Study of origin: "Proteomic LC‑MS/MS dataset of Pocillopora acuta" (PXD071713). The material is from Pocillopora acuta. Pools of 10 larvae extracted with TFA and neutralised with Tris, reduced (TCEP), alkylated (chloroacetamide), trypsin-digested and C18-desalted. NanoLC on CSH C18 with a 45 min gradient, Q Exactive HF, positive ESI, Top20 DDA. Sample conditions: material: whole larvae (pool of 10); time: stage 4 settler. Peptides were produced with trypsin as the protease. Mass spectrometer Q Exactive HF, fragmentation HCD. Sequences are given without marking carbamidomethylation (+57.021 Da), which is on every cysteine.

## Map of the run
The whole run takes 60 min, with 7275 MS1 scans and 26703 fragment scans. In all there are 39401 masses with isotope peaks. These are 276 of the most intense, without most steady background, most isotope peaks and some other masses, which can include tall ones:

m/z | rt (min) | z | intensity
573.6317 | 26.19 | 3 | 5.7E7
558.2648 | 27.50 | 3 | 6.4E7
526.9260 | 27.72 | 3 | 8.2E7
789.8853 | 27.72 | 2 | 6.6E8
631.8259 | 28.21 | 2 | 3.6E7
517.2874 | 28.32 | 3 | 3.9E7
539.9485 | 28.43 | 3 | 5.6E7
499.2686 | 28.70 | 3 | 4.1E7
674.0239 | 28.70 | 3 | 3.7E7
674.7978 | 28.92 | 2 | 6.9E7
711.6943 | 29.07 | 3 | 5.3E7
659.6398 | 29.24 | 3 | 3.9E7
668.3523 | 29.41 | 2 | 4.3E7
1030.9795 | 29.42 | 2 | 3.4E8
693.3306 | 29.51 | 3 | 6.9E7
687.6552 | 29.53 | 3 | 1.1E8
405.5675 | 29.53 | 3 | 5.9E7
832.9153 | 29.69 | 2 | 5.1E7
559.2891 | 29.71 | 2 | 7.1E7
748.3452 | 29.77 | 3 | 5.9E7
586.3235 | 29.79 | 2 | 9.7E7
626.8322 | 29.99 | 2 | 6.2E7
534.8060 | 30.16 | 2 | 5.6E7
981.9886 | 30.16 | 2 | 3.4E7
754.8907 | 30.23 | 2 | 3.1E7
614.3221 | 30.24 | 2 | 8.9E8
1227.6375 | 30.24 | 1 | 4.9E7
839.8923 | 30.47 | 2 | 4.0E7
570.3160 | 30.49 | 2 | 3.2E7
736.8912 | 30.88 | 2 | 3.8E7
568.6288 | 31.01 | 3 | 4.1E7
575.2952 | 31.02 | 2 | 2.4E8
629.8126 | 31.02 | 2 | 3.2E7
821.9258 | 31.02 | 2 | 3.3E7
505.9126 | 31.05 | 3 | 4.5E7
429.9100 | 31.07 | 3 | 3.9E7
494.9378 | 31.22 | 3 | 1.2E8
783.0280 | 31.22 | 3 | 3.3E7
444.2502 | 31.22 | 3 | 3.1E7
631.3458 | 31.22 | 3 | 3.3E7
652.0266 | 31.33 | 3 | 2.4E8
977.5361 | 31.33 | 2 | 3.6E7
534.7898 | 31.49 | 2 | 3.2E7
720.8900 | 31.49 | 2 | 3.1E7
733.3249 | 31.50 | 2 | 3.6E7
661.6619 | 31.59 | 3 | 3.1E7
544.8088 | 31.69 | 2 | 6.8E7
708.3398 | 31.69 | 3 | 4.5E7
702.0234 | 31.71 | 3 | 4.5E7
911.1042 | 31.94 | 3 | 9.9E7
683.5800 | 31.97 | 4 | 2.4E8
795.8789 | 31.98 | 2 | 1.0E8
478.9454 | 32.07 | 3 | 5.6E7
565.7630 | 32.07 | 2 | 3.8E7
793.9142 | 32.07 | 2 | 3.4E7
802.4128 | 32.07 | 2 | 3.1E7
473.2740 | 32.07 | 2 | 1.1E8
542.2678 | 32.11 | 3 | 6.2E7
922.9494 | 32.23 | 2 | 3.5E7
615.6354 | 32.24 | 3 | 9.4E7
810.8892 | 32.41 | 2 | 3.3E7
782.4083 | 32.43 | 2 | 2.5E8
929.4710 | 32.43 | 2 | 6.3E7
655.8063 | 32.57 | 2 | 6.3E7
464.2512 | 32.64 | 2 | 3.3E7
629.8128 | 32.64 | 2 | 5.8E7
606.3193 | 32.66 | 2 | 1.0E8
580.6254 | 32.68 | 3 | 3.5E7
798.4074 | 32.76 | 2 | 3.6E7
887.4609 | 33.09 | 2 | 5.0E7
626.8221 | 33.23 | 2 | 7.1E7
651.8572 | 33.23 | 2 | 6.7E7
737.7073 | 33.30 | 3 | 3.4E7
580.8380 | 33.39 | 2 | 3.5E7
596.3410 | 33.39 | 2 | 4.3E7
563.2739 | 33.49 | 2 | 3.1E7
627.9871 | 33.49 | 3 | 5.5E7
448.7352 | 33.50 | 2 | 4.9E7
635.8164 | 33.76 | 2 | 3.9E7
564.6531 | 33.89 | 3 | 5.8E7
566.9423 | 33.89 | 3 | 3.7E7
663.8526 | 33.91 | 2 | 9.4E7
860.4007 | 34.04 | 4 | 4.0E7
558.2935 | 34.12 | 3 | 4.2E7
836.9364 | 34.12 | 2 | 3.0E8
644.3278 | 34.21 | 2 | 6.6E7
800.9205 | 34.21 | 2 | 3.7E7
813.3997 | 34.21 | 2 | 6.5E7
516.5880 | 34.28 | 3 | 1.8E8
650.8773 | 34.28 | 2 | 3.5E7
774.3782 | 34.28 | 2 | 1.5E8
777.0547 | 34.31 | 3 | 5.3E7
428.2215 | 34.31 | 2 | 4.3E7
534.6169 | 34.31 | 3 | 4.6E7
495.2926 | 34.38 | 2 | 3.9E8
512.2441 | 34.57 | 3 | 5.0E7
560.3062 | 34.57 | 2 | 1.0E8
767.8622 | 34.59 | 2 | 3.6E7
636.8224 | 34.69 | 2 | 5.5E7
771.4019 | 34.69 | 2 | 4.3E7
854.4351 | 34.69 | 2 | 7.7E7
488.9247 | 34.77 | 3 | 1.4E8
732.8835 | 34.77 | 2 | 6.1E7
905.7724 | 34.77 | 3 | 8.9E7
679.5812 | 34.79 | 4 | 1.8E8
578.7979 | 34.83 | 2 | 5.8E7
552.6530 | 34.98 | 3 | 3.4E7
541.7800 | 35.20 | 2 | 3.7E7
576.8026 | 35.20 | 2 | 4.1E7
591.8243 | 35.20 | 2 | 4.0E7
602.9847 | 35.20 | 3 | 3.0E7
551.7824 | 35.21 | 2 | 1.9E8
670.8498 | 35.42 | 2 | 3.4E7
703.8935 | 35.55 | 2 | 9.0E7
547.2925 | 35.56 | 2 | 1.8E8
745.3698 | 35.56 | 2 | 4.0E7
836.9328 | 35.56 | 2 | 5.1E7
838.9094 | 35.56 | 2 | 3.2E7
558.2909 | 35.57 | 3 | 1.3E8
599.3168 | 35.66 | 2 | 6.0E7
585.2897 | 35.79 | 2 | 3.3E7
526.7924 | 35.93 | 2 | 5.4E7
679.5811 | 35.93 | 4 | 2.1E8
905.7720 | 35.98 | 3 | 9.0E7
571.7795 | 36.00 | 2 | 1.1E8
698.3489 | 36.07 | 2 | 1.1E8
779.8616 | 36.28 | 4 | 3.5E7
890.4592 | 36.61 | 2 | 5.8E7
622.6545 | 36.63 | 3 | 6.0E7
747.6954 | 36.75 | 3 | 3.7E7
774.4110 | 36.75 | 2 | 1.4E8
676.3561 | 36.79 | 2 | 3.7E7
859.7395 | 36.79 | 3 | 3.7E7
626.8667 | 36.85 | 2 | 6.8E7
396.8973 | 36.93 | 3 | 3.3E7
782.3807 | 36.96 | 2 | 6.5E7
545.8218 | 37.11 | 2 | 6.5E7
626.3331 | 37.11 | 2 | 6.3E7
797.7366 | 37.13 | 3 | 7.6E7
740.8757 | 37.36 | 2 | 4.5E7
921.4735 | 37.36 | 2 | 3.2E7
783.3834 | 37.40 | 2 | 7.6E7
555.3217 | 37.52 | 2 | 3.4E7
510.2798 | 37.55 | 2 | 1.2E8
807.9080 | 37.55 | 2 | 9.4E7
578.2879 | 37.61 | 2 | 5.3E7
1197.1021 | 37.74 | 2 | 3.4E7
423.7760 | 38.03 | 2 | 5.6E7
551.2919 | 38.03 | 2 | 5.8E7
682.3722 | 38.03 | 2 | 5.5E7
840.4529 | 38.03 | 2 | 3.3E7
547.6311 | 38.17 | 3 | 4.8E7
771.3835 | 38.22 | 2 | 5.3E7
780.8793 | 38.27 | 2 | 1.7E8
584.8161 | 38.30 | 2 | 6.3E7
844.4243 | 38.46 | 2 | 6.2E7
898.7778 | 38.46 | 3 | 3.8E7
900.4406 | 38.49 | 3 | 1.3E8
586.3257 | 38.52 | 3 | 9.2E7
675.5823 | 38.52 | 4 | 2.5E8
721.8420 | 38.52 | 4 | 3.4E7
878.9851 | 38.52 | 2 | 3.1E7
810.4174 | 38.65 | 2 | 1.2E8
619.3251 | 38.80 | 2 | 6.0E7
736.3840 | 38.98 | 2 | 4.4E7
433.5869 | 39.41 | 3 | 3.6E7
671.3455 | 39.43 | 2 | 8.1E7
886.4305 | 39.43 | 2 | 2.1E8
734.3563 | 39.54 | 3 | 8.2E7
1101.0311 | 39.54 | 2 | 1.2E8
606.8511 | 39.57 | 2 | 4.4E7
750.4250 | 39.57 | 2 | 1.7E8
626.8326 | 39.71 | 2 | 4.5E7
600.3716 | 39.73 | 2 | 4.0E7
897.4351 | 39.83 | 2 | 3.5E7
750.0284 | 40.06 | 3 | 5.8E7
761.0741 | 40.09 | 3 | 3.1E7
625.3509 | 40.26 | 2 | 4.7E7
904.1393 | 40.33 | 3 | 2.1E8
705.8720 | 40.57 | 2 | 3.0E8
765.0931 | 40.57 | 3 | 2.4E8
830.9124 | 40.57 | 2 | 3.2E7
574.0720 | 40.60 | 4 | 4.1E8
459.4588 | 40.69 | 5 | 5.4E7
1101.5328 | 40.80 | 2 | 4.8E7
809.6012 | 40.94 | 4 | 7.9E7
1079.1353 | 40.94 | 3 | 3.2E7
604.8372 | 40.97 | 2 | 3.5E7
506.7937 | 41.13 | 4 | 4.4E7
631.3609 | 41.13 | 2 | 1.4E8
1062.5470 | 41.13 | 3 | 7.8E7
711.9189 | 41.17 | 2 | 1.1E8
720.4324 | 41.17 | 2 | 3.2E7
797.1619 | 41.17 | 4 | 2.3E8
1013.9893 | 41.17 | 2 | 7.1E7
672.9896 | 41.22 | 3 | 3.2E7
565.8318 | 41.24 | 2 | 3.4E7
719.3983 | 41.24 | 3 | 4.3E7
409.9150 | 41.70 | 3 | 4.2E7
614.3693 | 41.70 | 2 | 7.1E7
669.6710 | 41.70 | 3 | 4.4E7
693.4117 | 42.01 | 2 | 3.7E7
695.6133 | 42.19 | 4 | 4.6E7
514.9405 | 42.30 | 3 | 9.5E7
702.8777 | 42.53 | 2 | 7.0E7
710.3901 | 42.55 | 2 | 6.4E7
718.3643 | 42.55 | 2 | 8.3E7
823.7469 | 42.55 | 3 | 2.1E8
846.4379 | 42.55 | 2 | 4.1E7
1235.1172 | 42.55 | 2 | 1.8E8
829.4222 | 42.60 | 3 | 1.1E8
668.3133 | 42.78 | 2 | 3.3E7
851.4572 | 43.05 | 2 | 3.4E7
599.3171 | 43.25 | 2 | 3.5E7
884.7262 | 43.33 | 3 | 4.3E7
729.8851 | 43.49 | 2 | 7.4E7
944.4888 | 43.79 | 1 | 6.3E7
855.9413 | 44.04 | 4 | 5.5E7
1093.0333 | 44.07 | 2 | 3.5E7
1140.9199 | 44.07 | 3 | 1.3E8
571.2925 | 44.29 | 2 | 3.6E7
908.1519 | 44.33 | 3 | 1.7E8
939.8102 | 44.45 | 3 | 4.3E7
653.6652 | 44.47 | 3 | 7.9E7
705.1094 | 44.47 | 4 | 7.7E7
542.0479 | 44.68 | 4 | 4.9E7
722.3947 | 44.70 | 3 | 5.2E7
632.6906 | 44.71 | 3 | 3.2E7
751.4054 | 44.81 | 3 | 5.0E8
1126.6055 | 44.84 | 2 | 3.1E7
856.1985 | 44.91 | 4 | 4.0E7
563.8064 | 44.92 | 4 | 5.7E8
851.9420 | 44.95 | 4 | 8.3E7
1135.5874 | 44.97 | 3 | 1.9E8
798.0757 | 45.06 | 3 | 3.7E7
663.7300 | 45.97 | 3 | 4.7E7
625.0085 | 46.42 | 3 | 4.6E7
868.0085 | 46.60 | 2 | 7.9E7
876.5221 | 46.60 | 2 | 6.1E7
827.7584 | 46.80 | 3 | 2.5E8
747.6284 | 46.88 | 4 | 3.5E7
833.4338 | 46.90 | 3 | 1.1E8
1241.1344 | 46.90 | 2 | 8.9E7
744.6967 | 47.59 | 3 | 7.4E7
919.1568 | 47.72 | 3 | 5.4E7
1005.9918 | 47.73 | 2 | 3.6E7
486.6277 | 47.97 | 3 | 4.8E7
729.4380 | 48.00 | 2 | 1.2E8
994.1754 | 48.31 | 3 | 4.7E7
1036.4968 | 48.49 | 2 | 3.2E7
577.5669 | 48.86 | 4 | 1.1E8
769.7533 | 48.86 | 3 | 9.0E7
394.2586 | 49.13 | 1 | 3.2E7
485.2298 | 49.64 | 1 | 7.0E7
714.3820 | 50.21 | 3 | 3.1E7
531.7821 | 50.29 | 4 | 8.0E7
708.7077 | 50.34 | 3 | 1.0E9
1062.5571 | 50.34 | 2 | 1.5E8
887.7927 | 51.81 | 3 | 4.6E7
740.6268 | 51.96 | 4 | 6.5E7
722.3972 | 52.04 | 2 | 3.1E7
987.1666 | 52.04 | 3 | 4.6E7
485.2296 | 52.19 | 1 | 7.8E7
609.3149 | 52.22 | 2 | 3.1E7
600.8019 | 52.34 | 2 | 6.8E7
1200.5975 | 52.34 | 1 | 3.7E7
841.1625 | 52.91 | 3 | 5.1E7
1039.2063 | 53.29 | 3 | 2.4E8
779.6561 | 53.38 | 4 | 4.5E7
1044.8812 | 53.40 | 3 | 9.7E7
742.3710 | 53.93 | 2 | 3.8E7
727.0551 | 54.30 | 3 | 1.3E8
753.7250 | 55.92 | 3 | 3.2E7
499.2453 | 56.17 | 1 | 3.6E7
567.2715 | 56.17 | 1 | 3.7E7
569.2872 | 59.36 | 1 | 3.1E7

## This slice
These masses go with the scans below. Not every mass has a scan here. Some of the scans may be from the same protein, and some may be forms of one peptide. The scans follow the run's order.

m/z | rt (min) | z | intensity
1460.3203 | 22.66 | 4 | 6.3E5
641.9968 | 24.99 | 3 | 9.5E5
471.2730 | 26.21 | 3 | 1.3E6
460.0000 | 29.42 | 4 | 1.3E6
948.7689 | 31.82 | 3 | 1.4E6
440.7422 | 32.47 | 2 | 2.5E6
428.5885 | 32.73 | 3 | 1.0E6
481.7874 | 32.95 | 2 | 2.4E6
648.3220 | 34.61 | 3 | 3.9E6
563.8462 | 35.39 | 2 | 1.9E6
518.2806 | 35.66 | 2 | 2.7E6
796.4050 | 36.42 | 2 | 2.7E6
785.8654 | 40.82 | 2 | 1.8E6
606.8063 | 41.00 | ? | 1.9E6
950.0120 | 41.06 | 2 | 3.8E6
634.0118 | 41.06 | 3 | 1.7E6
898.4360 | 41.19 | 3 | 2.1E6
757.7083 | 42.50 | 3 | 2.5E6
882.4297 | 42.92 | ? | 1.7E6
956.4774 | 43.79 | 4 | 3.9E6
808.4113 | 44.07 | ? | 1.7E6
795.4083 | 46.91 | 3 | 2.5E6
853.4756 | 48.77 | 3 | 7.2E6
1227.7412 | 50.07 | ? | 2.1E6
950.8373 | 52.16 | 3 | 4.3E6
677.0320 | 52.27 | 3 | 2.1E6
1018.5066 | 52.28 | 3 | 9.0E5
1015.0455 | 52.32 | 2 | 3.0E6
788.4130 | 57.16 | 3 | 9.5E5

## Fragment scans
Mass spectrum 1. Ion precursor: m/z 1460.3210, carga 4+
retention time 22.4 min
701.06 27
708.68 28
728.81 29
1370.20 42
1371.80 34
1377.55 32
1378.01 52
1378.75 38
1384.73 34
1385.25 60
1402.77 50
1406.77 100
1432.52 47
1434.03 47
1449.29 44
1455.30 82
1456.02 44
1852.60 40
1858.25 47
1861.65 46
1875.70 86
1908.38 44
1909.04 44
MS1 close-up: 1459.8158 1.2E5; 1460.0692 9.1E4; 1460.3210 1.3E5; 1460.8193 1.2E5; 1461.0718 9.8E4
Fragment matches: no ion series assigned
Sequences that fit: no confident match

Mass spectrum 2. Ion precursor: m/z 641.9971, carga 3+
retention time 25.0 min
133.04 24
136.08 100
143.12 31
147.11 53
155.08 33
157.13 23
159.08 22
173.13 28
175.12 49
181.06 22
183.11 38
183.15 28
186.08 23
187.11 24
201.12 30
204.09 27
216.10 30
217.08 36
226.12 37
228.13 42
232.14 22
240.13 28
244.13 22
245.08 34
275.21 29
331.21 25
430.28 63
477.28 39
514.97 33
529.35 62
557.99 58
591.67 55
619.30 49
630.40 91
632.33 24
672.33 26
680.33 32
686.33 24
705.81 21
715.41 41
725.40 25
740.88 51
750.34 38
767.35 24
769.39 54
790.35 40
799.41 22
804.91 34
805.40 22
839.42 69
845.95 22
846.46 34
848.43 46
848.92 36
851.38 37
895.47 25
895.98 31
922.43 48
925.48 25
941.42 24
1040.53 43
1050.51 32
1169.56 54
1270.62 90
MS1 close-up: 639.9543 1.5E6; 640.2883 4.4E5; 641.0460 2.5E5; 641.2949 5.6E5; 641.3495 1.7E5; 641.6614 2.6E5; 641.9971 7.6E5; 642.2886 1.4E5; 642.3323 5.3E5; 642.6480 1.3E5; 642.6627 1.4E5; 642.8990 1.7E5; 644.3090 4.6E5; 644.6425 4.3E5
Fragment matches:
147.11,y1 +K
275.21,y2 +K
925.48,y8
1040.53,y9 +D
1169.56,y10 +E
1270.62,y11 +T
740.88,y13 2+ +PI
769.39,y14 2+ +G
804.91,y15 2+ +A
848.43,y16 2+ +S
228.13,b3 +GAV
839.42,y16-H2O 2+
216.10,SAG internal
226.12,AGP internal
136.08,imm. Y
Sequences that fit:
1. GAVSAGPITEDEATSYVKK at M+1 [0.99]
Protein: Cyclic nucleotide-binding domain-containing protein (pdam_00010058, A0A3M6TSZ4, Pocillopora damicornis)

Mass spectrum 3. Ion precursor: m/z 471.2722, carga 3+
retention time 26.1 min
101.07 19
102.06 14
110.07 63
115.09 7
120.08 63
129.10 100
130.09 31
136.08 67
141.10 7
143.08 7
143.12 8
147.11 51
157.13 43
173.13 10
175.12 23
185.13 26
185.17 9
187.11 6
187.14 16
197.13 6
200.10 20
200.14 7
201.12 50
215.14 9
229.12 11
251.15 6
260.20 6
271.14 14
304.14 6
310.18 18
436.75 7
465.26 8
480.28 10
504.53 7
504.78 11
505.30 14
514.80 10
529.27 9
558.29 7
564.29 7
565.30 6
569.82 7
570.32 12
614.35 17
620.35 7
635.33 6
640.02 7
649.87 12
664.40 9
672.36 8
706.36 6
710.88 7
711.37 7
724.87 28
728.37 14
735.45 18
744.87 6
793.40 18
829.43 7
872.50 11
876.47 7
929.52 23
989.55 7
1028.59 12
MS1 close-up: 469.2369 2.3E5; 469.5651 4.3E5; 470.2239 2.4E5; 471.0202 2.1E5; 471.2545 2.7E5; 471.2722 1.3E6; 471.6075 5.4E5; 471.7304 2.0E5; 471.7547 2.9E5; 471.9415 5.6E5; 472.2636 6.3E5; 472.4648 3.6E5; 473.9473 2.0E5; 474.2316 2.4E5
Fragment matches:
147.11,y1 +K
310.18,y2 +Y
480.28,y4 +GL
664.40,y6 +AI
735.45,y7 +A
872.50,y8 +H
436.75,y8 2+
929.52,y9 +G
465.26,y9 2+
1028.59,y10 +V
514.80,y10 2+
614.35,y12 2+ +AQ
649.87,y13 2+ +A
185.13,b2 +IA
989.55,b11
129.10,y1-H2O
130.09,y1-NH3
157.13,a2
115.09,AA-CO internal
143.08,AA internal
200.10,AQ internal
271.14,AAQ internal
101.07,imm. Q
110.07,imm. H
136.08,imm. Y
Sequences that fit:
1. IAAQVGHAAIGLYK [0.99]
Protein: peptidyl-tRNA hydrolase (pdam_00016203, A0A3M6U0G4, Pocillopora damicornis)

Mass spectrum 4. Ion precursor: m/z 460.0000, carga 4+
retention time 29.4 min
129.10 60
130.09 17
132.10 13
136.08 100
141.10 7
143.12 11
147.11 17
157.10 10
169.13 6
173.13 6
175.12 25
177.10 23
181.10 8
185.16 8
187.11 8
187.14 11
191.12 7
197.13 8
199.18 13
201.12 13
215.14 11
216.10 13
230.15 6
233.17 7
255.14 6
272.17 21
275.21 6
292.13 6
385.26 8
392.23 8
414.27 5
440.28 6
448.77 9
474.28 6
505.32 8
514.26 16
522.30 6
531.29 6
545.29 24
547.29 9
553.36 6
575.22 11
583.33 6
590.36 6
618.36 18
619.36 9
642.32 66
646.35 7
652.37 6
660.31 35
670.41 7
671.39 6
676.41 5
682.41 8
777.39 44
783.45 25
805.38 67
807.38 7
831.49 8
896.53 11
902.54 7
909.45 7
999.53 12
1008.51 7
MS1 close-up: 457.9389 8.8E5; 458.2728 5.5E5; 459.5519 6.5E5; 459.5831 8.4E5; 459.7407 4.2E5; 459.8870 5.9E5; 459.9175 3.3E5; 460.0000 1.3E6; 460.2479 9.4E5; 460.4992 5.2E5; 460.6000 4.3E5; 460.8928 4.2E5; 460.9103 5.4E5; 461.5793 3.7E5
Fragment matches:
175.12,y1 +R
553.36,y4 +IHK
682.41,y5 +E
783.45,y6 +T
392.23,y6 2+
896.53,y7 +I
448.77,y7 2+
505.32,y8 2+ +I
575.22,b5
Sequences that fit:
1. CNSVNPGVIITEIHKR [0.90]
Protein: Uncharacterized protein (pdam_00010157, A0A3M6UPC3, Pocillopora damicornis)

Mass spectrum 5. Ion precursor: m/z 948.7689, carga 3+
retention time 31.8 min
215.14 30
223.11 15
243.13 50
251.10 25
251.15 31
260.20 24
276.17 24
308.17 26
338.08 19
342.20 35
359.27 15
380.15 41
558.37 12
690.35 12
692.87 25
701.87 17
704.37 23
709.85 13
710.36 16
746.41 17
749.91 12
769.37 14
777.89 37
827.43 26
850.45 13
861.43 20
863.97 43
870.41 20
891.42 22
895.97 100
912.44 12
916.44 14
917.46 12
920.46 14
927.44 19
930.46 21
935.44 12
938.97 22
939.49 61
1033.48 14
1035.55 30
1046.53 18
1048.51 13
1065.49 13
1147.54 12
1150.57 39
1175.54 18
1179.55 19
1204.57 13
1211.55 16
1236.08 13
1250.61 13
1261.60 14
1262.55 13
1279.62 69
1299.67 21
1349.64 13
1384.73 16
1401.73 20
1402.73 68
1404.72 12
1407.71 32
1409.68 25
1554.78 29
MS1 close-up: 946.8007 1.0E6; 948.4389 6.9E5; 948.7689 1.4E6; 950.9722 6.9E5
Fragment matches: no ion series assigned
Sequences that fit: no confident match

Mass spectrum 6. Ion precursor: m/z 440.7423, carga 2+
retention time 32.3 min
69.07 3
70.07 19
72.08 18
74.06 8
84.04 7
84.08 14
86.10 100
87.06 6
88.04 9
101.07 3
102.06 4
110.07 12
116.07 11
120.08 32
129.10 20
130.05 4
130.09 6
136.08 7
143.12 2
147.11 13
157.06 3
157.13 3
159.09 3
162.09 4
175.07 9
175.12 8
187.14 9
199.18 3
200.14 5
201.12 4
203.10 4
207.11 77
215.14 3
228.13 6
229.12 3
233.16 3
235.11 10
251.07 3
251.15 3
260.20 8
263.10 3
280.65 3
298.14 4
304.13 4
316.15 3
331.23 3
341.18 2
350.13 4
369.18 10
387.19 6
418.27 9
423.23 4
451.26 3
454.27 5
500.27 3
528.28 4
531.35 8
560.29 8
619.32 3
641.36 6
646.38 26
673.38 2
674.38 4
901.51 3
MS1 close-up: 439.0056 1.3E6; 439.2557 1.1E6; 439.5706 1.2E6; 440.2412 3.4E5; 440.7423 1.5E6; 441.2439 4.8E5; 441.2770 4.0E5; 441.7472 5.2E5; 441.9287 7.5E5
Fragment matches:
147.11,y1 +K
260.20,y2 +L
331.23,y3 +A
418.27,y4 +S
531.35,y5 +L
646.38,y6 +D
235.11,b2 +SF
350.13,b3 +D
129.10,y1-H2O
130.09,y1-NH3
201.12,y4-NH3 2+
207.11,a2
229.12,DL internal
263.10,FD internal
298.14,DLS-H2O internal
316.15,DLS internal
387.19,DLSA internal
84.08,imm. K-NH3
86.10,imm. L/I
88.04,imm. D
120.08,imm. F
Sequences that fit:
1. SFDLSALK [0.99]
Protein: Phospholipase A2 (pdam_00013322, A0A3M6UPD8, Pocillopora damicornis)

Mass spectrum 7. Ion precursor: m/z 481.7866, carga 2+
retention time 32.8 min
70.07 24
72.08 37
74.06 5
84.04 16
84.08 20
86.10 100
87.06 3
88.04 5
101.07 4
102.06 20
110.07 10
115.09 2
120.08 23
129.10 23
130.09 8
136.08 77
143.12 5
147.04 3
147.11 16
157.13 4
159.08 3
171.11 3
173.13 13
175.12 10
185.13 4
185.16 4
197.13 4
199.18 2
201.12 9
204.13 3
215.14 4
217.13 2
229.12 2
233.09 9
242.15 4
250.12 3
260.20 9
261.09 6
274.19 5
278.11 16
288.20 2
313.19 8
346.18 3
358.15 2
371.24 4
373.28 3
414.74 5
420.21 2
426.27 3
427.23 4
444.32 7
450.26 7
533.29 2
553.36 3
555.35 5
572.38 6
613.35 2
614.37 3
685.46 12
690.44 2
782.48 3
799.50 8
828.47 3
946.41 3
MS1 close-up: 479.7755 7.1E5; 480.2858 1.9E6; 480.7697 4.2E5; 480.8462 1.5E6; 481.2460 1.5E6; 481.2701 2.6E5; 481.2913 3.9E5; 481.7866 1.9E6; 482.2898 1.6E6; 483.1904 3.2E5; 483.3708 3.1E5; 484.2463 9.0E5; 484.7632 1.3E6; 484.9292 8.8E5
Fragment matches:
147.11,y1 +K
260.20,y2 +L
373.28,y3 +I
444.32,y4 +A
572.38,y5 +Q
685.46,y6 +I
799.50,y7 +N
278.11,b2 +YN
129.10,y1-H2O
130.09,y1-NH3
555.35,y5-NH3
782.48,y7-NH3
261.09,b2-NH3
250.12,a2
157.13,AI-CO internal
185.13,AI internal
242.15,IQ internal
313.19,IQA internal
426.27,IQAI internal
427.23,NIQA internal
84.04,imm. Q-NH3
84.08,imm. K-NH3
86.10,imm. L/I
87.06,imm. N
101.07,imm. Q
136.08,imm. Y
Sequences that fit:
1. YNIQAILK [0.99]
Protein: Cyclic nucleotide-binding domain-containing protein (pdam_00010058, A0A3M6TSZ4, Pocillopora damicornis)

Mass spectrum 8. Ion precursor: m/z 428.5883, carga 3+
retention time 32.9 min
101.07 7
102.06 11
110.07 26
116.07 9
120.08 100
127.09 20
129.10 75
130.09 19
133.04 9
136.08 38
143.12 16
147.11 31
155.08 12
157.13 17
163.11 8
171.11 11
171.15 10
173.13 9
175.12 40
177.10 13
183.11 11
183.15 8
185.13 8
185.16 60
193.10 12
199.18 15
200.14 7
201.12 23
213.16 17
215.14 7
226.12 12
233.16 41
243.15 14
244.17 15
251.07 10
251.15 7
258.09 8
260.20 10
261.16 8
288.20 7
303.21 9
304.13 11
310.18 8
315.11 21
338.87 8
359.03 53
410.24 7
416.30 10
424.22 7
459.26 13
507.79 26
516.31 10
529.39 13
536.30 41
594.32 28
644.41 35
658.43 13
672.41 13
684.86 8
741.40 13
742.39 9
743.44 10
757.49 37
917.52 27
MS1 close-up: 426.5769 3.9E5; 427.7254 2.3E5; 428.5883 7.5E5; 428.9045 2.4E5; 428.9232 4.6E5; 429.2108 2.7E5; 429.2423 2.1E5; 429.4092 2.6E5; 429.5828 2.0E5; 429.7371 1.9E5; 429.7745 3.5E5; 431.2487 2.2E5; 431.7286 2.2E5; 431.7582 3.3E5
Fragment matches:
175.12,y1 +R
303.21,y2 +K
416.30,y3 +L
529.39,y4 +I
644.41,y5 +D
757.49,y6 +I
917.52,y7 +C
459.26,y7 2+
507.79,y8 2+ +P
338.87,y8 3+
536.30,y9 2+ +G
213.16,b2 +VL
200.14,y3-NH3 2+
185.16,a2
315.11,GPC internal
133.04,imm. C(cam)
Sequences that fit:
1. VLGPCIDILKR [0.99]
Protein: Cyclic nucleotide-binding domain-containing protein (pdam_00010058, A0A3M6TSZ4, Pocillopora damicornis)

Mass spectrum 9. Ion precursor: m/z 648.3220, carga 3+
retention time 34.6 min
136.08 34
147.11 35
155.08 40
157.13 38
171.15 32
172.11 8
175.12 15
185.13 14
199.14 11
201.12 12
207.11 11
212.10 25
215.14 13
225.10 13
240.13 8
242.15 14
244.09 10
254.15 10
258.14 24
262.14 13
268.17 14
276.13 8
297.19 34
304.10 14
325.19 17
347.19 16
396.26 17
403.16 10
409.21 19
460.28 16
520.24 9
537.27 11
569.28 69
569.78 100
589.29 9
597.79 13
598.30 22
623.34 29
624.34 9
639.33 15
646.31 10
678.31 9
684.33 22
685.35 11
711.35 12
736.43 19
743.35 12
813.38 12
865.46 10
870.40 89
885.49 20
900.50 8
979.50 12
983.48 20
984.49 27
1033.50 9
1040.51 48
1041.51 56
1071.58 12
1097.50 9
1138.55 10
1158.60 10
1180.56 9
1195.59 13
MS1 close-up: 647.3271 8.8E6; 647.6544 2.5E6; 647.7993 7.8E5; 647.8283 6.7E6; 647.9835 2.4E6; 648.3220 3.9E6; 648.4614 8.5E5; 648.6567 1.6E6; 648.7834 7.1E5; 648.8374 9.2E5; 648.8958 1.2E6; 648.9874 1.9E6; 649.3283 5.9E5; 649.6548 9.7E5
Fragment matches:
147.11,y1 +K
347.19,y3 +AE
460.28,y4 +L
623.34,y5 +Y
736.43,y6 +L
979.50,y8 +NE
258.14,b2 +EK
1195.59,y10-H2O
598.30,y10-H2O 2+
240.13,b2-H2O
136.08,imm. Y
Sequences that fit:
1. EKDNELSFNELYLAEK at M+1 [0.98]
Protein: a variant or close relative of Phospholipase A2 (pdam_00013322, A0A3M6UPD8, Pocillopora damicornis)

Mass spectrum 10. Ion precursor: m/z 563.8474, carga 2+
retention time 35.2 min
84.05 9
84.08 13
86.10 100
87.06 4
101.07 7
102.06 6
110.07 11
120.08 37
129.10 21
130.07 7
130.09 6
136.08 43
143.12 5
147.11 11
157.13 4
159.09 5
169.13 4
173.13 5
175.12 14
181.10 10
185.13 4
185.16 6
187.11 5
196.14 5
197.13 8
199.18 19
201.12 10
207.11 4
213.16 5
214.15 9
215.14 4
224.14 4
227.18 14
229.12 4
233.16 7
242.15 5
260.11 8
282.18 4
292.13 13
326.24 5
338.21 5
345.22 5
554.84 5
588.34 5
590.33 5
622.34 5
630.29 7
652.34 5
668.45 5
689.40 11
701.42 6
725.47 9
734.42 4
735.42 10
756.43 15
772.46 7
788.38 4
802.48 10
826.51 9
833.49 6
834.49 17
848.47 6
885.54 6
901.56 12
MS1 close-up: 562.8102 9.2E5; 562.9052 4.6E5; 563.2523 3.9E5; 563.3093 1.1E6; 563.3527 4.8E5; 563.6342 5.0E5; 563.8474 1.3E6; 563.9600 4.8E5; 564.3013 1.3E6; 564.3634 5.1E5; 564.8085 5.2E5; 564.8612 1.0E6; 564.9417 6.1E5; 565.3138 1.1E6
Fragment matches:
147.11,y1 +K
588.34,y5
701.42,y6 +L
772.46,y7 +A
885.54,y8 +L
242.15,b2 +QL
129.10,y1-H2O
130.09,y1-NH3
224.14,b2-H2O
338.21,b3-NH3
101.07,a1
214.15,a2
554.84,p-H2O 2+
84.05,imm. E-H2O
84.08,imm. K-NH3
86.10,imm. L/I
87.06,imm. N
102.06,imm. E
Sequences that fit:
1. QLLALEVNVK [0.99]
Protein: Ig-like domain-containing protein (PMEA_00012720, A0AAU9WV08, Pocillopora meandrina)
Further peaks fit a co-eluting peptide: LIVLVTNSIR [z=2] - y1 175.12, b2 227.18, b3 326.24, y5 590.33, y6 689.40, y7 802.48

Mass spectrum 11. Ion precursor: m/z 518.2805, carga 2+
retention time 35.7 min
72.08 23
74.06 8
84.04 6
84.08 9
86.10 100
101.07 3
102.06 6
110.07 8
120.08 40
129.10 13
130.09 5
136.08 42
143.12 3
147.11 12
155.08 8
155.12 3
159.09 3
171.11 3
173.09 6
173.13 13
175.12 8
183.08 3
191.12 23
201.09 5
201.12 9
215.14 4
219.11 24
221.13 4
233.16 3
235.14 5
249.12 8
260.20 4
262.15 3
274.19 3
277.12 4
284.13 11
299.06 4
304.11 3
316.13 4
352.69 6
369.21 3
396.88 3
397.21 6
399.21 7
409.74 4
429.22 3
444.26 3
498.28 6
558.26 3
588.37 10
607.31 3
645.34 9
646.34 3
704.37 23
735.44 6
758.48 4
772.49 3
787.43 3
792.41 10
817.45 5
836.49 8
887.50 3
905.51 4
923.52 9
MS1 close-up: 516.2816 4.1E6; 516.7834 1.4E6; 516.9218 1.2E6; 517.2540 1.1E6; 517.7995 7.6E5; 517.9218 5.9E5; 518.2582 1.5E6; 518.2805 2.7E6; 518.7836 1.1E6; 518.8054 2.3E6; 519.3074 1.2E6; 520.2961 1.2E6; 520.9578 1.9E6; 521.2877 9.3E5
Fragment matches:
147.11,y1 +K
607.31,y5
704.37,y6 +P
352.69,y6 2+
817.45,y7 +L
219.11,b2 +AF
129.10,y1-H2O
130.09,y1-NH3
191.12,a2
316.13,PSM internal
429.22,LPSM internal
558.26,PSMLE internal
84.04,imm. E-H2O
84.08,imm. K-NH3
86.10,imm. L/I
102.06,imm. E
120.08,imm. F
Sequences that fit:
1. AFLPSMLEK [0.98]
Protein: Epidermal retinol dehydrogenase 2 (pdam_00007173, A0A3M6TE89, Pocillopora damicornis)
Further peaks fit a co-eluting peptide: LSTFTNLLK [z=2] - b2 201.12, y2 260.20, y5 588.37, y6 735.44, y7 836.49, y8 923.52

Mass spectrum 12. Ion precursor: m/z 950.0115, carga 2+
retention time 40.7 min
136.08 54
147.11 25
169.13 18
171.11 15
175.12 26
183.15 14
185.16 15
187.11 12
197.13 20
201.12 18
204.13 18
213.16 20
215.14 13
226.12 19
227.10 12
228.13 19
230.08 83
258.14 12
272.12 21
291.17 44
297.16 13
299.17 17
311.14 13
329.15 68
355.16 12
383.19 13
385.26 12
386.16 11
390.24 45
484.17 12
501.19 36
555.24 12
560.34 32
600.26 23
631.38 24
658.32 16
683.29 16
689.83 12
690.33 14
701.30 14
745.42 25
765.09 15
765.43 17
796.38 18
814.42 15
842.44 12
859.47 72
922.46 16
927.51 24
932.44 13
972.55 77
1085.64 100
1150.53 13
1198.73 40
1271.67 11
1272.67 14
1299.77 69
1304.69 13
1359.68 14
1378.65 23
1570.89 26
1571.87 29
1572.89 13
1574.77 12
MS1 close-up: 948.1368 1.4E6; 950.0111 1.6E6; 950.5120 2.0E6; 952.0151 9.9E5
Fragment matches:
147.11,y1 +K
204.13,y2 +G
291.17,y3 +S
390.24,y4 +V
560.34,y6 +GI
631.38,y7 +A
745.42,y8 +N
859.47,y9 +N
972.55,y10 +I
1085.64,y11 +L
1198.73,y12 +I
1299.77,y13 +T
1570.89,y16 +GDV
230.08,b2 +ND
329.15,b3 +V
386.16,b4 +G
501.19,b5 +D
600.26,b6 +V
701.30,b7 +T
187.11,y2-NH3
842.44,y9-NH3
311.14,b3-H2O
484.17,b5-NH3
683.29,b7-H2O
796.38,b8-H2O
171.11,GI internal
185.16,IV-CO internal
197.13,TI-H2O internal
201.12,VT internal
213.16,IV internal
215.14,TI internal
228.13,IN internal
272.12,DVG internal
Sequences that fit:
1. NDVGDVTILINNAGIVSGK [0.99]
Protein: Epidermal retinol dehydrogenase 2 (pdam_00007173, A0A3M6TE89, Pocillopora damicornis)

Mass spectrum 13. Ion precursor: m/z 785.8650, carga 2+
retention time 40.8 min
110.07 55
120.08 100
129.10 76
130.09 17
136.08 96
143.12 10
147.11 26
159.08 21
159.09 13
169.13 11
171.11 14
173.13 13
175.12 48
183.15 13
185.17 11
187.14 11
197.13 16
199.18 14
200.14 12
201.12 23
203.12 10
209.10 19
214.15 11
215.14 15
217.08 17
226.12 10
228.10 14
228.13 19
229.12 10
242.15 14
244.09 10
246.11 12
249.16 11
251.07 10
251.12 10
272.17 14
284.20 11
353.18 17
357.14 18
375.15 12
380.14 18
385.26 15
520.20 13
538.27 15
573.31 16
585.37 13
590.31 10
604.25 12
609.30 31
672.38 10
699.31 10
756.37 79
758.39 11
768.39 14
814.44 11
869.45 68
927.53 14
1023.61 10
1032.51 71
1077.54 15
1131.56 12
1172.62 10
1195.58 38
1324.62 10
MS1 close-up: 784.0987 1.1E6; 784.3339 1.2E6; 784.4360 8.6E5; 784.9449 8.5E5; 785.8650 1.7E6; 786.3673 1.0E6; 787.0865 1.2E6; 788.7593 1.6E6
Fragment matches:
175.12,y1 +R
609.30,y5
756.37,y6 +F
869.45,y7 +I
1032.51,y8 +Y
1195.58,y9 +Y
1324.62,y10 +E
159.08,b2 +TG
246.11,b3 +S
375.15,b4 +E
228.10,b3-H2O
357.14,b4-H2O
217.08,SE internal
380.14,SEY internal
120.08,imm. F
136.08,imm. Y
Sequences that fit:
1. TGSEYYIFASFER at M+1 [0.99]
Protein: Ig-like domain-containing protein (PMEA_00012720, A0AAU9WV08, Pocillopora meandrina)

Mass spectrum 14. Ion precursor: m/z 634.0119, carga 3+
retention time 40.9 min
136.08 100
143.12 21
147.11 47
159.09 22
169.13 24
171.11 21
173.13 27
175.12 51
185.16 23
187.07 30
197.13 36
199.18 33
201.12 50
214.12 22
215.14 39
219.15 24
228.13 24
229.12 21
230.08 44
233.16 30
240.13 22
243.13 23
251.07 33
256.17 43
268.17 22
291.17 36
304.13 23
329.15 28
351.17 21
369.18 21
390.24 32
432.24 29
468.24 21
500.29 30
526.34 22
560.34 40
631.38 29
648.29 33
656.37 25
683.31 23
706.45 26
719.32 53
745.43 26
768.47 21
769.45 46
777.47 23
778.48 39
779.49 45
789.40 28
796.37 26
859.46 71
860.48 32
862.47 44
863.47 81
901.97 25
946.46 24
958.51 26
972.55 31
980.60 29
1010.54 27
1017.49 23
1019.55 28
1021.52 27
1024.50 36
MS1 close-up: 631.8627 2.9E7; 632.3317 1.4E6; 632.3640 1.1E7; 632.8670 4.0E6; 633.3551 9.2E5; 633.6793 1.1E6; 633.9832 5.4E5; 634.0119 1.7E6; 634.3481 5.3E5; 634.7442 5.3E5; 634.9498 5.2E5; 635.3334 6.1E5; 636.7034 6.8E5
Fragment matches:
147.11,y1 +K
291.17,y3 +SG
390.24,y4 +V
560.34,y6 +GI
631.38,y7 +A
745.43,y8 +N
859.46,y9 +N
972.55,y10 +I
230.08,b2 +ND
329.15,b3 +V
683.31,b7-H2O
796.37,b8-H2O
Sequences that fit:
1. NDVGDVTILINNAGIVSGK at M+1 [0.99]
Protein: Epidermal retinol dehydrogenase 2 (pdam_00007173, A0A3M6TE89, Pocillopora damicornis)

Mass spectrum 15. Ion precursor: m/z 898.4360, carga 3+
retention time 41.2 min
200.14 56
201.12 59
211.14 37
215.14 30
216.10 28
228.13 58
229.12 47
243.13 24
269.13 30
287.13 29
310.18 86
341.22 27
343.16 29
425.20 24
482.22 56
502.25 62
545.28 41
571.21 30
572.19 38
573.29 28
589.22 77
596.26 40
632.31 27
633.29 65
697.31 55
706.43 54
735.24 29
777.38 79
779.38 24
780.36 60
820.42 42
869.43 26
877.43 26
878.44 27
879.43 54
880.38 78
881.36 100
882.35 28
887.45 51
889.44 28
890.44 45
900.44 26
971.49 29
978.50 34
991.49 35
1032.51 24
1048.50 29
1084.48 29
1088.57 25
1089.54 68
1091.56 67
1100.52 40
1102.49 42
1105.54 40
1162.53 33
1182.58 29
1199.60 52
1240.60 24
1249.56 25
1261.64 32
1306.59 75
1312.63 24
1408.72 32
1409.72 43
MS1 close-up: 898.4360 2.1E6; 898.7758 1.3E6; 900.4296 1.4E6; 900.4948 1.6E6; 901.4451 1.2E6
Fragment matches:
545.28,y5
820.42,y7 +FQ
877.43,y8 +G
991.49,y10 +GG
1048.50,y11 +G
1162.53,y13 +GG
1249.56,y14 +S
1306.59,y15 +G
Sequences that fit:
1. EMIIELVTGSSNIGSGGGGGGFQGQGQR [0.90]
Protein: RRM domain-containing protein (PMEA_00018001, A0AAU9X6E0, Pocillopora meandrina)

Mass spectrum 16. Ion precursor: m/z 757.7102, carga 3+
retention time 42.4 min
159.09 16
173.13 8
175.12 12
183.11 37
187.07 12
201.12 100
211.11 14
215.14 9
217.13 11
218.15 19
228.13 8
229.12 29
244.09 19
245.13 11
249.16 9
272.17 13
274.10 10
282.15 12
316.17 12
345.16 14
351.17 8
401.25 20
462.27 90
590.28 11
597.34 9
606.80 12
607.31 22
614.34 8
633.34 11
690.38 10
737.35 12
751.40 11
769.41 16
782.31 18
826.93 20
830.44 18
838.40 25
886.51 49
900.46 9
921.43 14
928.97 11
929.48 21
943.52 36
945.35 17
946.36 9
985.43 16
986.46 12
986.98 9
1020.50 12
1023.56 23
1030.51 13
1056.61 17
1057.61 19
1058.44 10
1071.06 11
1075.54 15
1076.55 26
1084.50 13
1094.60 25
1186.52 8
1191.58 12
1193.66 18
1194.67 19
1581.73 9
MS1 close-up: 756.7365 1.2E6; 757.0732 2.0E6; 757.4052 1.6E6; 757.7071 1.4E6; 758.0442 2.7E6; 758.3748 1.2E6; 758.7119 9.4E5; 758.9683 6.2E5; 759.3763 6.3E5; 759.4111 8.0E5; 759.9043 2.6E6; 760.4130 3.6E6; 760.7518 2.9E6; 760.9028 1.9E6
Fragment matches:
218.15,y2 +AK
183.11,y3 2+ +F
462.27,y4 +P
886.51,y8
1023.56,y9 +H
1094.60,y10 +A
1193.66,y11 +V
597.34,y11 2+
690.38,y12 2+ +W
769.41,y14 2+ +GT
826.93,y15 2+ +D
900.46,y16 2+ +F
928.97,y17 2+ +G
229.12,b2 +EV
211.11,b2-H2O
282.15,b3-H2O
201.12,a2
187.07,AD internal
217.13,PF-CO internal
244.09,ADG internal
245.13,PF internal
274.10,DGT internal
316.17,PFA internal
345.16,GTW internal
159.09,imm. W
929.48,y17 2+ M+1
1194.67,y11 M+1
Sequences that fit:
1. EVADGFDGTWVAHPDLVPFAK [0.99]
Protein: malate synthase (pdam_00022585, A0A3M6TJZ4, Pocillopora damicornis)

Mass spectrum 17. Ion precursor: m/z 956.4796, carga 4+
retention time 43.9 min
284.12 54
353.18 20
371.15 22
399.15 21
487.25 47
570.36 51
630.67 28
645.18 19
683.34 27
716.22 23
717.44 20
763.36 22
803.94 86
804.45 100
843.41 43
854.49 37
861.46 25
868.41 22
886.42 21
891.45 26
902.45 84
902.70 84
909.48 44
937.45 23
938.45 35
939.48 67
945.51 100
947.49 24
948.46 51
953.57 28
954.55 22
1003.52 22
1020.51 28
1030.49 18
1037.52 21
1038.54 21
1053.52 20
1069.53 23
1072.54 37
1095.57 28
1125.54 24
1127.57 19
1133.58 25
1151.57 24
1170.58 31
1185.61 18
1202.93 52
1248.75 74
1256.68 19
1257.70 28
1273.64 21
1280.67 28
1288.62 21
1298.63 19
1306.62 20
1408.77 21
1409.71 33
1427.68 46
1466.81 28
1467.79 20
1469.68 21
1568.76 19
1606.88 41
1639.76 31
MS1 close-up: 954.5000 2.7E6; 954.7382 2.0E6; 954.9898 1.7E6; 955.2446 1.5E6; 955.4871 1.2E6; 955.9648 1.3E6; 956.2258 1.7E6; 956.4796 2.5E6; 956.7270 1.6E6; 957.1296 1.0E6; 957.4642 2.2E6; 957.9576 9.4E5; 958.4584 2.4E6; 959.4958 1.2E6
Fragment matches:
570.36,y5
717.44,y6 +F
854.49,y7 +H
953.57,y8 +V
1248.75,y11 +PVV
1408.77,y12 +C
1606.88,y14 +PT
803.94,y14 2+
861.46,y15 2+ +D
945.51,y17 2+ +PA
630.67,y17 3+
886.42,b8
1306.62,b11 +KEY
1469.68,b12 +Y
1568.76,b13 +V
353.18,b3-H2O
868.41,b8-H2O
1125.54,b10-H2O
1288.62,b11-H2O
284.12,DPA internal
399.15,DPAD internal
804.45,y14 2+ M+1
Sequences that fit:
1. EQLETDGIKEYYVFTDPADPTCPVVVHFPLVNK at M+2 [0.90]
Protein: Phospholipase A2 (pdam_00013322, A0A3M6UPD8, Pocillopora damicornis)

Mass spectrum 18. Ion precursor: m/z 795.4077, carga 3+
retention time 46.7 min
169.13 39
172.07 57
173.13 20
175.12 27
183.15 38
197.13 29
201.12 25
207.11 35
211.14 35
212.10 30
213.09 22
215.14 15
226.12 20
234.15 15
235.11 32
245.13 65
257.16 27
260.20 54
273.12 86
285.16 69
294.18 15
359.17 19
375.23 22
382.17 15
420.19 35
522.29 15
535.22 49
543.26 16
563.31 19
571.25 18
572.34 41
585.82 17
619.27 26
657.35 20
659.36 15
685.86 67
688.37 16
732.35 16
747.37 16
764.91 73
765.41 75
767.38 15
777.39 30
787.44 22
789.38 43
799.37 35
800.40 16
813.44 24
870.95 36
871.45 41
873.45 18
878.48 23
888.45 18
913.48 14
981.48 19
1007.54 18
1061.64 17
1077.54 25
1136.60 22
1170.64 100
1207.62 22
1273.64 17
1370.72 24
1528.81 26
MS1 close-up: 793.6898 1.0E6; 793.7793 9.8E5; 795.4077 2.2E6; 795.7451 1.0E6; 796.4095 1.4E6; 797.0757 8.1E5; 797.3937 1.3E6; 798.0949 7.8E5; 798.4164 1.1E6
Fragment matches:
175.12,y1 +R
657.35,y5
813.44,y7 +GV
1170.64,y10 +PFL
585.82,y10 2+
659.36,y11 2+ +F
1528.81,y13 +PN
764.91,y13 2+
870.95,y15 2+ +PD
172.07,b2 +GN
285.16,b3 +I
257.16,a3
359.17,PNF internal
765.41,y13 2+ M+1
871.45,y15 2+ M+1
Sequences that fit:
1. GNIYPVPDPNFPFLGVHFTPR [0.90]
Protein: L-2-hydroxyglutarate dehydrogenase, mitochondrial (pdam_00007800, A0A3M6V544, Pocillopora damicornis)

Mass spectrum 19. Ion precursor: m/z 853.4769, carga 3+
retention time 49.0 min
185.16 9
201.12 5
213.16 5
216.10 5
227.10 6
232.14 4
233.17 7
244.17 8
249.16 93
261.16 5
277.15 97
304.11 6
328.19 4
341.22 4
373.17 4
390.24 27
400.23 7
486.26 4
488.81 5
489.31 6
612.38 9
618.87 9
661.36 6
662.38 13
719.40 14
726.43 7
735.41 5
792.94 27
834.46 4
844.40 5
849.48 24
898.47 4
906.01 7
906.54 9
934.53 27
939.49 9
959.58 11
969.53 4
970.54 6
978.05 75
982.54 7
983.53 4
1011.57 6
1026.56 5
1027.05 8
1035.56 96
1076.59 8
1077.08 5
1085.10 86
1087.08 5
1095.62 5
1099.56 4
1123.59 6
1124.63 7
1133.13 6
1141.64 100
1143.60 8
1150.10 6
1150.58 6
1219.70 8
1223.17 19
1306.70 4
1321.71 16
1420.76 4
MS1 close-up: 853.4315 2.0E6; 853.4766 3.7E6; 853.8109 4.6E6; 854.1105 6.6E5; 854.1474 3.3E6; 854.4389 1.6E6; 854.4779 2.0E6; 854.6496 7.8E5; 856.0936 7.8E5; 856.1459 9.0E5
Fragment matches:
400.23,y3 +PQR
488.81,y8 2+
618.87,y10 2+ +PY
662.38,y11 2+ +S
719.40,y12 2+ +N
792.94,y13 2+ +F
849.48,y14 2+ +L
906.01,y15 2+ +L
934.53,y16 2+ +G
978.05,y17 2+ +S
1035.56,y18 2+ +D
1085.10,y19 2+ +V
1141.64,y20 2+ +L
1223.17,y21 2+ +Y
277.15,b2 +IY
390.24,b3 +L
489.31,b4 +V
959.58,y8-NH3
1219.70,y10-NH3
1420.76,y12-NH3
969.53,y17-NH3 2+
1026.56,y18-H2O 2+
1027.05,y18-NH3 2+
1076.59,y19-NH3 2+
1133.13,y20-NH3 2+
249.16,a2
185.16,LV-CO internal
213.16,LV internal
233.17,LF-CO internal
261.16,LF internal
328.19,LVD internal
373.17,DSGL internal
Sequences that fit:
1. IYLVDSGLLFNSPYPPLLRPQR [0.99]
Protein: Phospholipase A2 (pdam_00013322, A0A3M6UPD8, Pocillopora damicornis)

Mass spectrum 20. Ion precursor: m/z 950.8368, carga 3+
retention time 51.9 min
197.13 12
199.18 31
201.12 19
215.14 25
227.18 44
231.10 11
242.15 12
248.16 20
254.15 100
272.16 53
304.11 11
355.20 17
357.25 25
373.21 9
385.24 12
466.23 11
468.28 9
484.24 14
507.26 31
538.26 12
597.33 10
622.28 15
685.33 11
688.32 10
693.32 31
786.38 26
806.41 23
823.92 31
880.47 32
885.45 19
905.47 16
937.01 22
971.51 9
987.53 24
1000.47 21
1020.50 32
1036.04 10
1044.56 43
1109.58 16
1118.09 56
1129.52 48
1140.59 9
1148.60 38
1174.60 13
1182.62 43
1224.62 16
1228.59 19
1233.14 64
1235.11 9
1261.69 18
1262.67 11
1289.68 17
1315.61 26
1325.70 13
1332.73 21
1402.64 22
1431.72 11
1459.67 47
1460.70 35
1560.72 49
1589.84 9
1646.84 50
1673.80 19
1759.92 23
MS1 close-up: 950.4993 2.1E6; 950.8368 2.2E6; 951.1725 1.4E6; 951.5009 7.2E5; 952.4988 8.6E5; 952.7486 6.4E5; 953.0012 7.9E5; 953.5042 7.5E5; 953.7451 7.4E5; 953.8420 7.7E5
Fragment matches:
248.16,y2 +TK
507.26,y4 +CV
622.28,y5 +D
693.32,y6 +A
806.41,y7 +I
905.47,y8 +V
1020.50,y9 +D
1148.60,y10 +K
1261.69,y11 +I
1332.73,y12 +A
1589.84,y14 +EQ
1646.84,y15 +G
823.92,y15 2+
1759.92,y16 +L
880.47,y16 2+
937.01,y17 2+ +L
987.53,y18 2+ +T
1044.56,y19 2+ +N
1118.09,y20 2+ +F
1182.62,y21 2+ +E
1233.14,y22 2+ +T
1289.68,y23 2+ +L
201.12,b2 +LS
272.16,b3 +A
385.24,b4 +L
1036.04,y19-NH3 2+
1109.58,y20-NH3 2+
1224.62,y22-NH3 2+
254.15,b3-H2O
468.28,b5-H2O
597.33,b6-H2O
357.25,a4
197.13,LT-H2O internal
199.18,LL-CO internal
215.14,LT internal
227.18,LL internal
231.10,TE internal
373.21,SALT internal
Sequences that fit:
1. LSALTEFNTLLGEQAIKDVIADCVTK at M+1 [0.99]
Protein: Phospholipase A2 (pdam_00013322, A0A3M6UPD8, Pocillopora damicornis)

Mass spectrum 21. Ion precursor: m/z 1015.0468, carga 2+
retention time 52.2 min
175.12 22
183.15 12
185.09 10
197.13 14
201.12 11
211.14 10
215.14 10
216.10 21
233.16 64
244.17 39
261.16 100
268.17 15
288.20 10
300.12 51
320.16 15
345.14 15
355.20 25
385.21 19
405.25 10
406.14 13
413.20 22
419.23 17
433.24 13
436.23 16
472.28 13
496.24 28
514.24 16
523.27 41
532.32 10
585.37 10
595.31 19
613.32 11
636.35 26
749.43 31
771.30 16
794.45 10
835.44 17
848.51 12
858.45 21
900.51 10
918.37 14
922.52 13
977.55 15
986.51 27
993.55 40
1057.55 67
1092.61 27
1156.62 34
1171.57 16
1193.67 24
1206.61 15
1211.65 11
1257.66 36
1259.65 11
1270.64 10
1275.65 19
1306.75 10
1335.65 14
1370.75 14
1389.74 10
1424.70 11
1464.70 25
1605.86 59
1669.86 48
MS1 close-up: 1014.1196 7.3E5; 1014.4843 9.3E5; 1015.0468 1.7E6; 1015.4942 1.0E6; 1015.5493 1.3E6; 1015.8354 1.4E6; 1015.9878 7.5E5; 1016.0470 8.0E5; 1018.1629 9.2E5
Fragment matches:
175.12,y1 +R
288.20,y2 +I
858.45,y6
986.51,y7 +Q
1057.55,y8 +A
1156.62,y9 +V
1257.66,y10 +T
1370.75,y11 +L
1669.86,y14 +PSD
835.44,y14 2+
261.16,b2 +FL
794.45,y6-CH4SO
993.55,y8-CH4SO
1193.67,y10-CH4SO
1306.75,y11-CH4SO
1605.86,y14-CH4SO
233.16,a2
300.12,PSD internal
413.20,PSDL internal
613.32,PSDLTV internal
Sequences that fit:
1. FLVPSDLTVAQFM[Oxidation]YIIR [0.99]
Protein: Gamma-aminobutyric acid receptor-associated protein-like 2 (pdam_00017491, A0A3M6TGC8, Pocillopora damicornis)

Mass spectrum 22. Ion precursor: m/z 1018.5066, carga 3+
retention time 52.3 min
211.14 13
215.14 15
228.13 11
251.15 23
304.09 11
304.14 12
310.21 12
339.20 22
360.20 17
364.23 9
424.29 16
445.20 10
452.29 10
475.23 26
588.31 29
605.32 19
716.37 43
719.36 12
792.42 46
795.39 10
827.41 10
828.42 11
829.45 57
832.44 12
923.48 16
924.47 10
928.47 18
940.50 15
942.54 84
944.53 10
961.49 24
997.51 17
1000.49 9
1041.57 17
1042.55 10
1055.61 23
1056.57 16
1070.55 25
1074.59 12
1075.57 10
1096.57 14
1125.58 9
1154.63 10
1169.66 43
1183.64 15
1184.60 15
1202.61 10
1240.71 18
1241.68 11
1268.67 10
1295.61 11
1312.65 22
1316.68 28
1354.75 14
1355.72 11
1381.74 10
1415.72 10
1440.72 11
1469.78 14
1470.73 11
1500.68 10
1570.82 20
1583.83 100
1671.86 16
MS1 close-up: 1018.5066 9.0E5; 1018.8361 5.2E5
Fragment matches:
923.48,y8
1070.55,y9 +F
1183.64,y10 +L
1312.65,y11 +E
1440.72,y12 +Q
1470.73,y26 2+
251.15,b2 +LH
364.23,b3 +I
940.50,b8
997.51,b9 +G
1096.57,b10 +V
1500.68,b14
Sequences that fit:
1. LHISNLDFGVSDSDIQELFSEFGDLKK [0.90]
Protein: RRM domain-containing protein (PMEA_00018001, A0AAU9X6E0, Pocillopora meandrina)

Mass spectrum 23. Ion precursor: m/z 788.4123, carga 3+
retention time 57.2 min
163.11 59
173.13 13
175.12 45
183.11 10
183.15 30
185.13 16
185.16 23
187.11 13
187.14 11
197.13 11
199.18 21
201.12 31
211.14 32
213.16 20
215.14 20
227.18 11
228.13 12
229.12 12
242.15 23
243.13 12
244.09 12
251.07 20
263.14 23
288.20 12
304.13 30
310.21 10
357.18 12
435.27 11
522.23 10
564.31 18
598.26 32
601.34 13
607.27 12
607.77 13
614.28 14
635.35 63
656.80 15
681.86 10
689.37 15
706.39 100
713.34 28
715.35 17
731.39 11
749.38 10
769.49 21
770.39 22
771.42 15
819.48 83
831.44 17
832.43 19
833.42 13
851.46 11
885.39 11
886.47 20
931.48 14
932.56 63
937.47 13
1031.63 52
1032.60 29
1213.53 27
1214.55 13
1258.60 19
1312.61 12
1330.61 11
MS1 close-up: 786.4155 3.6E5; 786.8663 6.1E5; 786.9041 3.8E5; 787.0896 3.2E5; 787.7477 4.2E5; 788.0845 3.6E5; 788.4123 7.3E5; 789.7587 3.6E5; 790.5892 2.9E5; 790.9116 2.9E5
Fragment matches: no ion series assigned
Sequences that fit: not identified

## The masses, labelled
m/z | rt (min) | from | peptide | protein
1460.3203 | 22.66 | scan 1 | unassigned | -
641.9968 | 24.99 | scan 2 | GAVSAGPITEDEATSYVKK at M+1 | Cyclic nucleotide-binding domain-containing protein (A0A3M6TSZ4)
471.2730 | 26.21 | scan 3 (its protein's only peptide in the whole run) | IAAQVGHAAIGLYK | peptidyl-tRNA hydrolase (A0A3M6U0G4) (rests on one peptide)
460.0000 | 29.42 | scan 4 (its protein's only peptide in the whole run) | CNSVNPGVIITEIHKR | Uncharacterized protein (A0A3M6UPC3) (rests on one peptide)
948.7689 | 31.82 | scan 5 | unassigned | -
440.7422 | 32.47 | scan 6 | SFDLSALK | Phospholipase A2 (A0A3M6UPD8)
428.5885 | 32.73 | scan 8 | VLGPCIDILKR | Cyclic nucleotide-binding domain-containing protein (A0A3M6TSZ4)
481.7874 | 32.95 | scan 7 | YNIQAILK | Cyclic nucleotide-binding domain-containing protein (A0A3M6TSZ4)
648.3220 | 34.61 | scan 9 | EKDNELSFNELYLAEK at M+1 | a variant or close relative of Phospholipase A2 (A0A3M6UPD8)
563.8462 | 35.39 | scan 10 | QLLALEVNVK | Ig-like domain-containing protein (A0AAU9WV08)
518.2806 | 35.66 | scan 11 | AFLPSMLEK | Epidermal retinol dehydrogenase 2 (A0A3M6TE89)
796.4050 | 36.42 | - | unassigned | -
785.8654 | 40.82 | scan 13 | TGSEYYIFASFER at M+1 | Ig-like domain-containing protein (A0AAU9WV08)
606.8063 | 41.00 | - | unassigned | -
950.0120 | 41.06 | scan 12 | NDVGDVTILINNAGIVSGK | Epidermal retinol dehydrogenase 2 (A0A3M6TE89)
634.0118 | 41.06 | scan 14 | NDVGDVTILINNAGIVSGK at M+1 | Epidermal retinol dehydrogenase 2 (A0A3M6TE89)
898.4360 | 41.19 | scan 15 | EMIIELVTGSSNIGSGGGGGGFQGQGQR | RRM domain-containing protein (A0AAU9X6E0)
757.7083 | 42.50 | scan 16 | EVADGFDGTWVAHPDLVPFAK | malate synthase (A0A3M6TJZ4)
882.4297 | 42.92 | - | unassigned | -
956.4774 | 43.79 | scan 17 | EQLETDGIKEYYVFTDPADPTCPVVVHFPLVNK at M+2 | Phospholipase A2 (A0A3M6UPD8)
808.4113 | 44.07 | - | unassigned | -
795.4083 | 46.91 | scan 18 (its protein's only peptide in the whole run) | GNIYPVPDPNFPFLGVHFTPR | L-2-hydroxyglutarate dehydrogenase, mitochondrial (A0A3M6V544) (rests on one peptide)
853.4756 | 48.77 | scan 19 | IYLVDSGLLFNSPYPPLLRPQR | Phospholipase A2 (A0A3M6UPD8)
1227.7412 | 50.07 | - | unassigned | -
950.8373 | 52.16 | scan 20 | LSALTEFNTLLGEQAIKDVIADCVTK at M+1 | Phospholipase A2 (A0A3M6UPD8)
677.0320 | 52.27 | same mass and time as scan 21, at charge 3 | FLVPSDLTVAQFM[Oxidation]YIIR | Gamma-aminobutyric acid receptor-associated protein-like 2 (A0A3M6TGC8)
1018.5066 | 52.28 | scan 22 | LHISNLDFGVSDSDIQELFSEFGDLKK | RRM domain-containing protein (A0AAU9X6E0)
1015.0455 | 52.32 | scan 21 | FLVPSDLTVAQFM[Oxidation]YIIR | Gamma-aminobutyric acid receptor-associated protein-like 2 (A0A3M6TGC8)
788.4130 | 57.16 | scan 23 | unassigned | -

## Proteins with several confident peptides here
- Scans 2, 7 and 8: 3 peptides of Cyclic nucleotide-binding domain-containing protein (pdam_00010058, A0A3M6TSZ4, Pocillopora damicornis). These scans cover residues 23-30, 90-108 and 350-360 of its 373 residues.
- Scans 6, 9, 17, 19 and 20: 5 peptides of Phospholipase A2 (pdam_00013322, A0A3M6UPD8, Pocillopora damicornis) or of its close relatives.
- Scans 10 and 13: 2 peptides of Ig-like domain-containing protein (PMEA_00012720, A0AAU9WV08, Pocillopora meandrina). These scans cover residues 379-388 and 427-439 of its 486 residues.
- Scans 11, 12 and 14: 2 peptides of Epidermal retinol dehydrogenase 2 (pdam_00007173, A0A3M6TE89, Pocillopora damicornis). These scans cover residues 110-128 and 155-163 of its 306 residues.
- Scans 15 and 22: 2 peptides of RRM domain-containing protein (PMEA_00018001, A0AAU9X6E0, Pocillopora meandrina). These scans cover residues 94-120 and 161-188 of its 246 residues.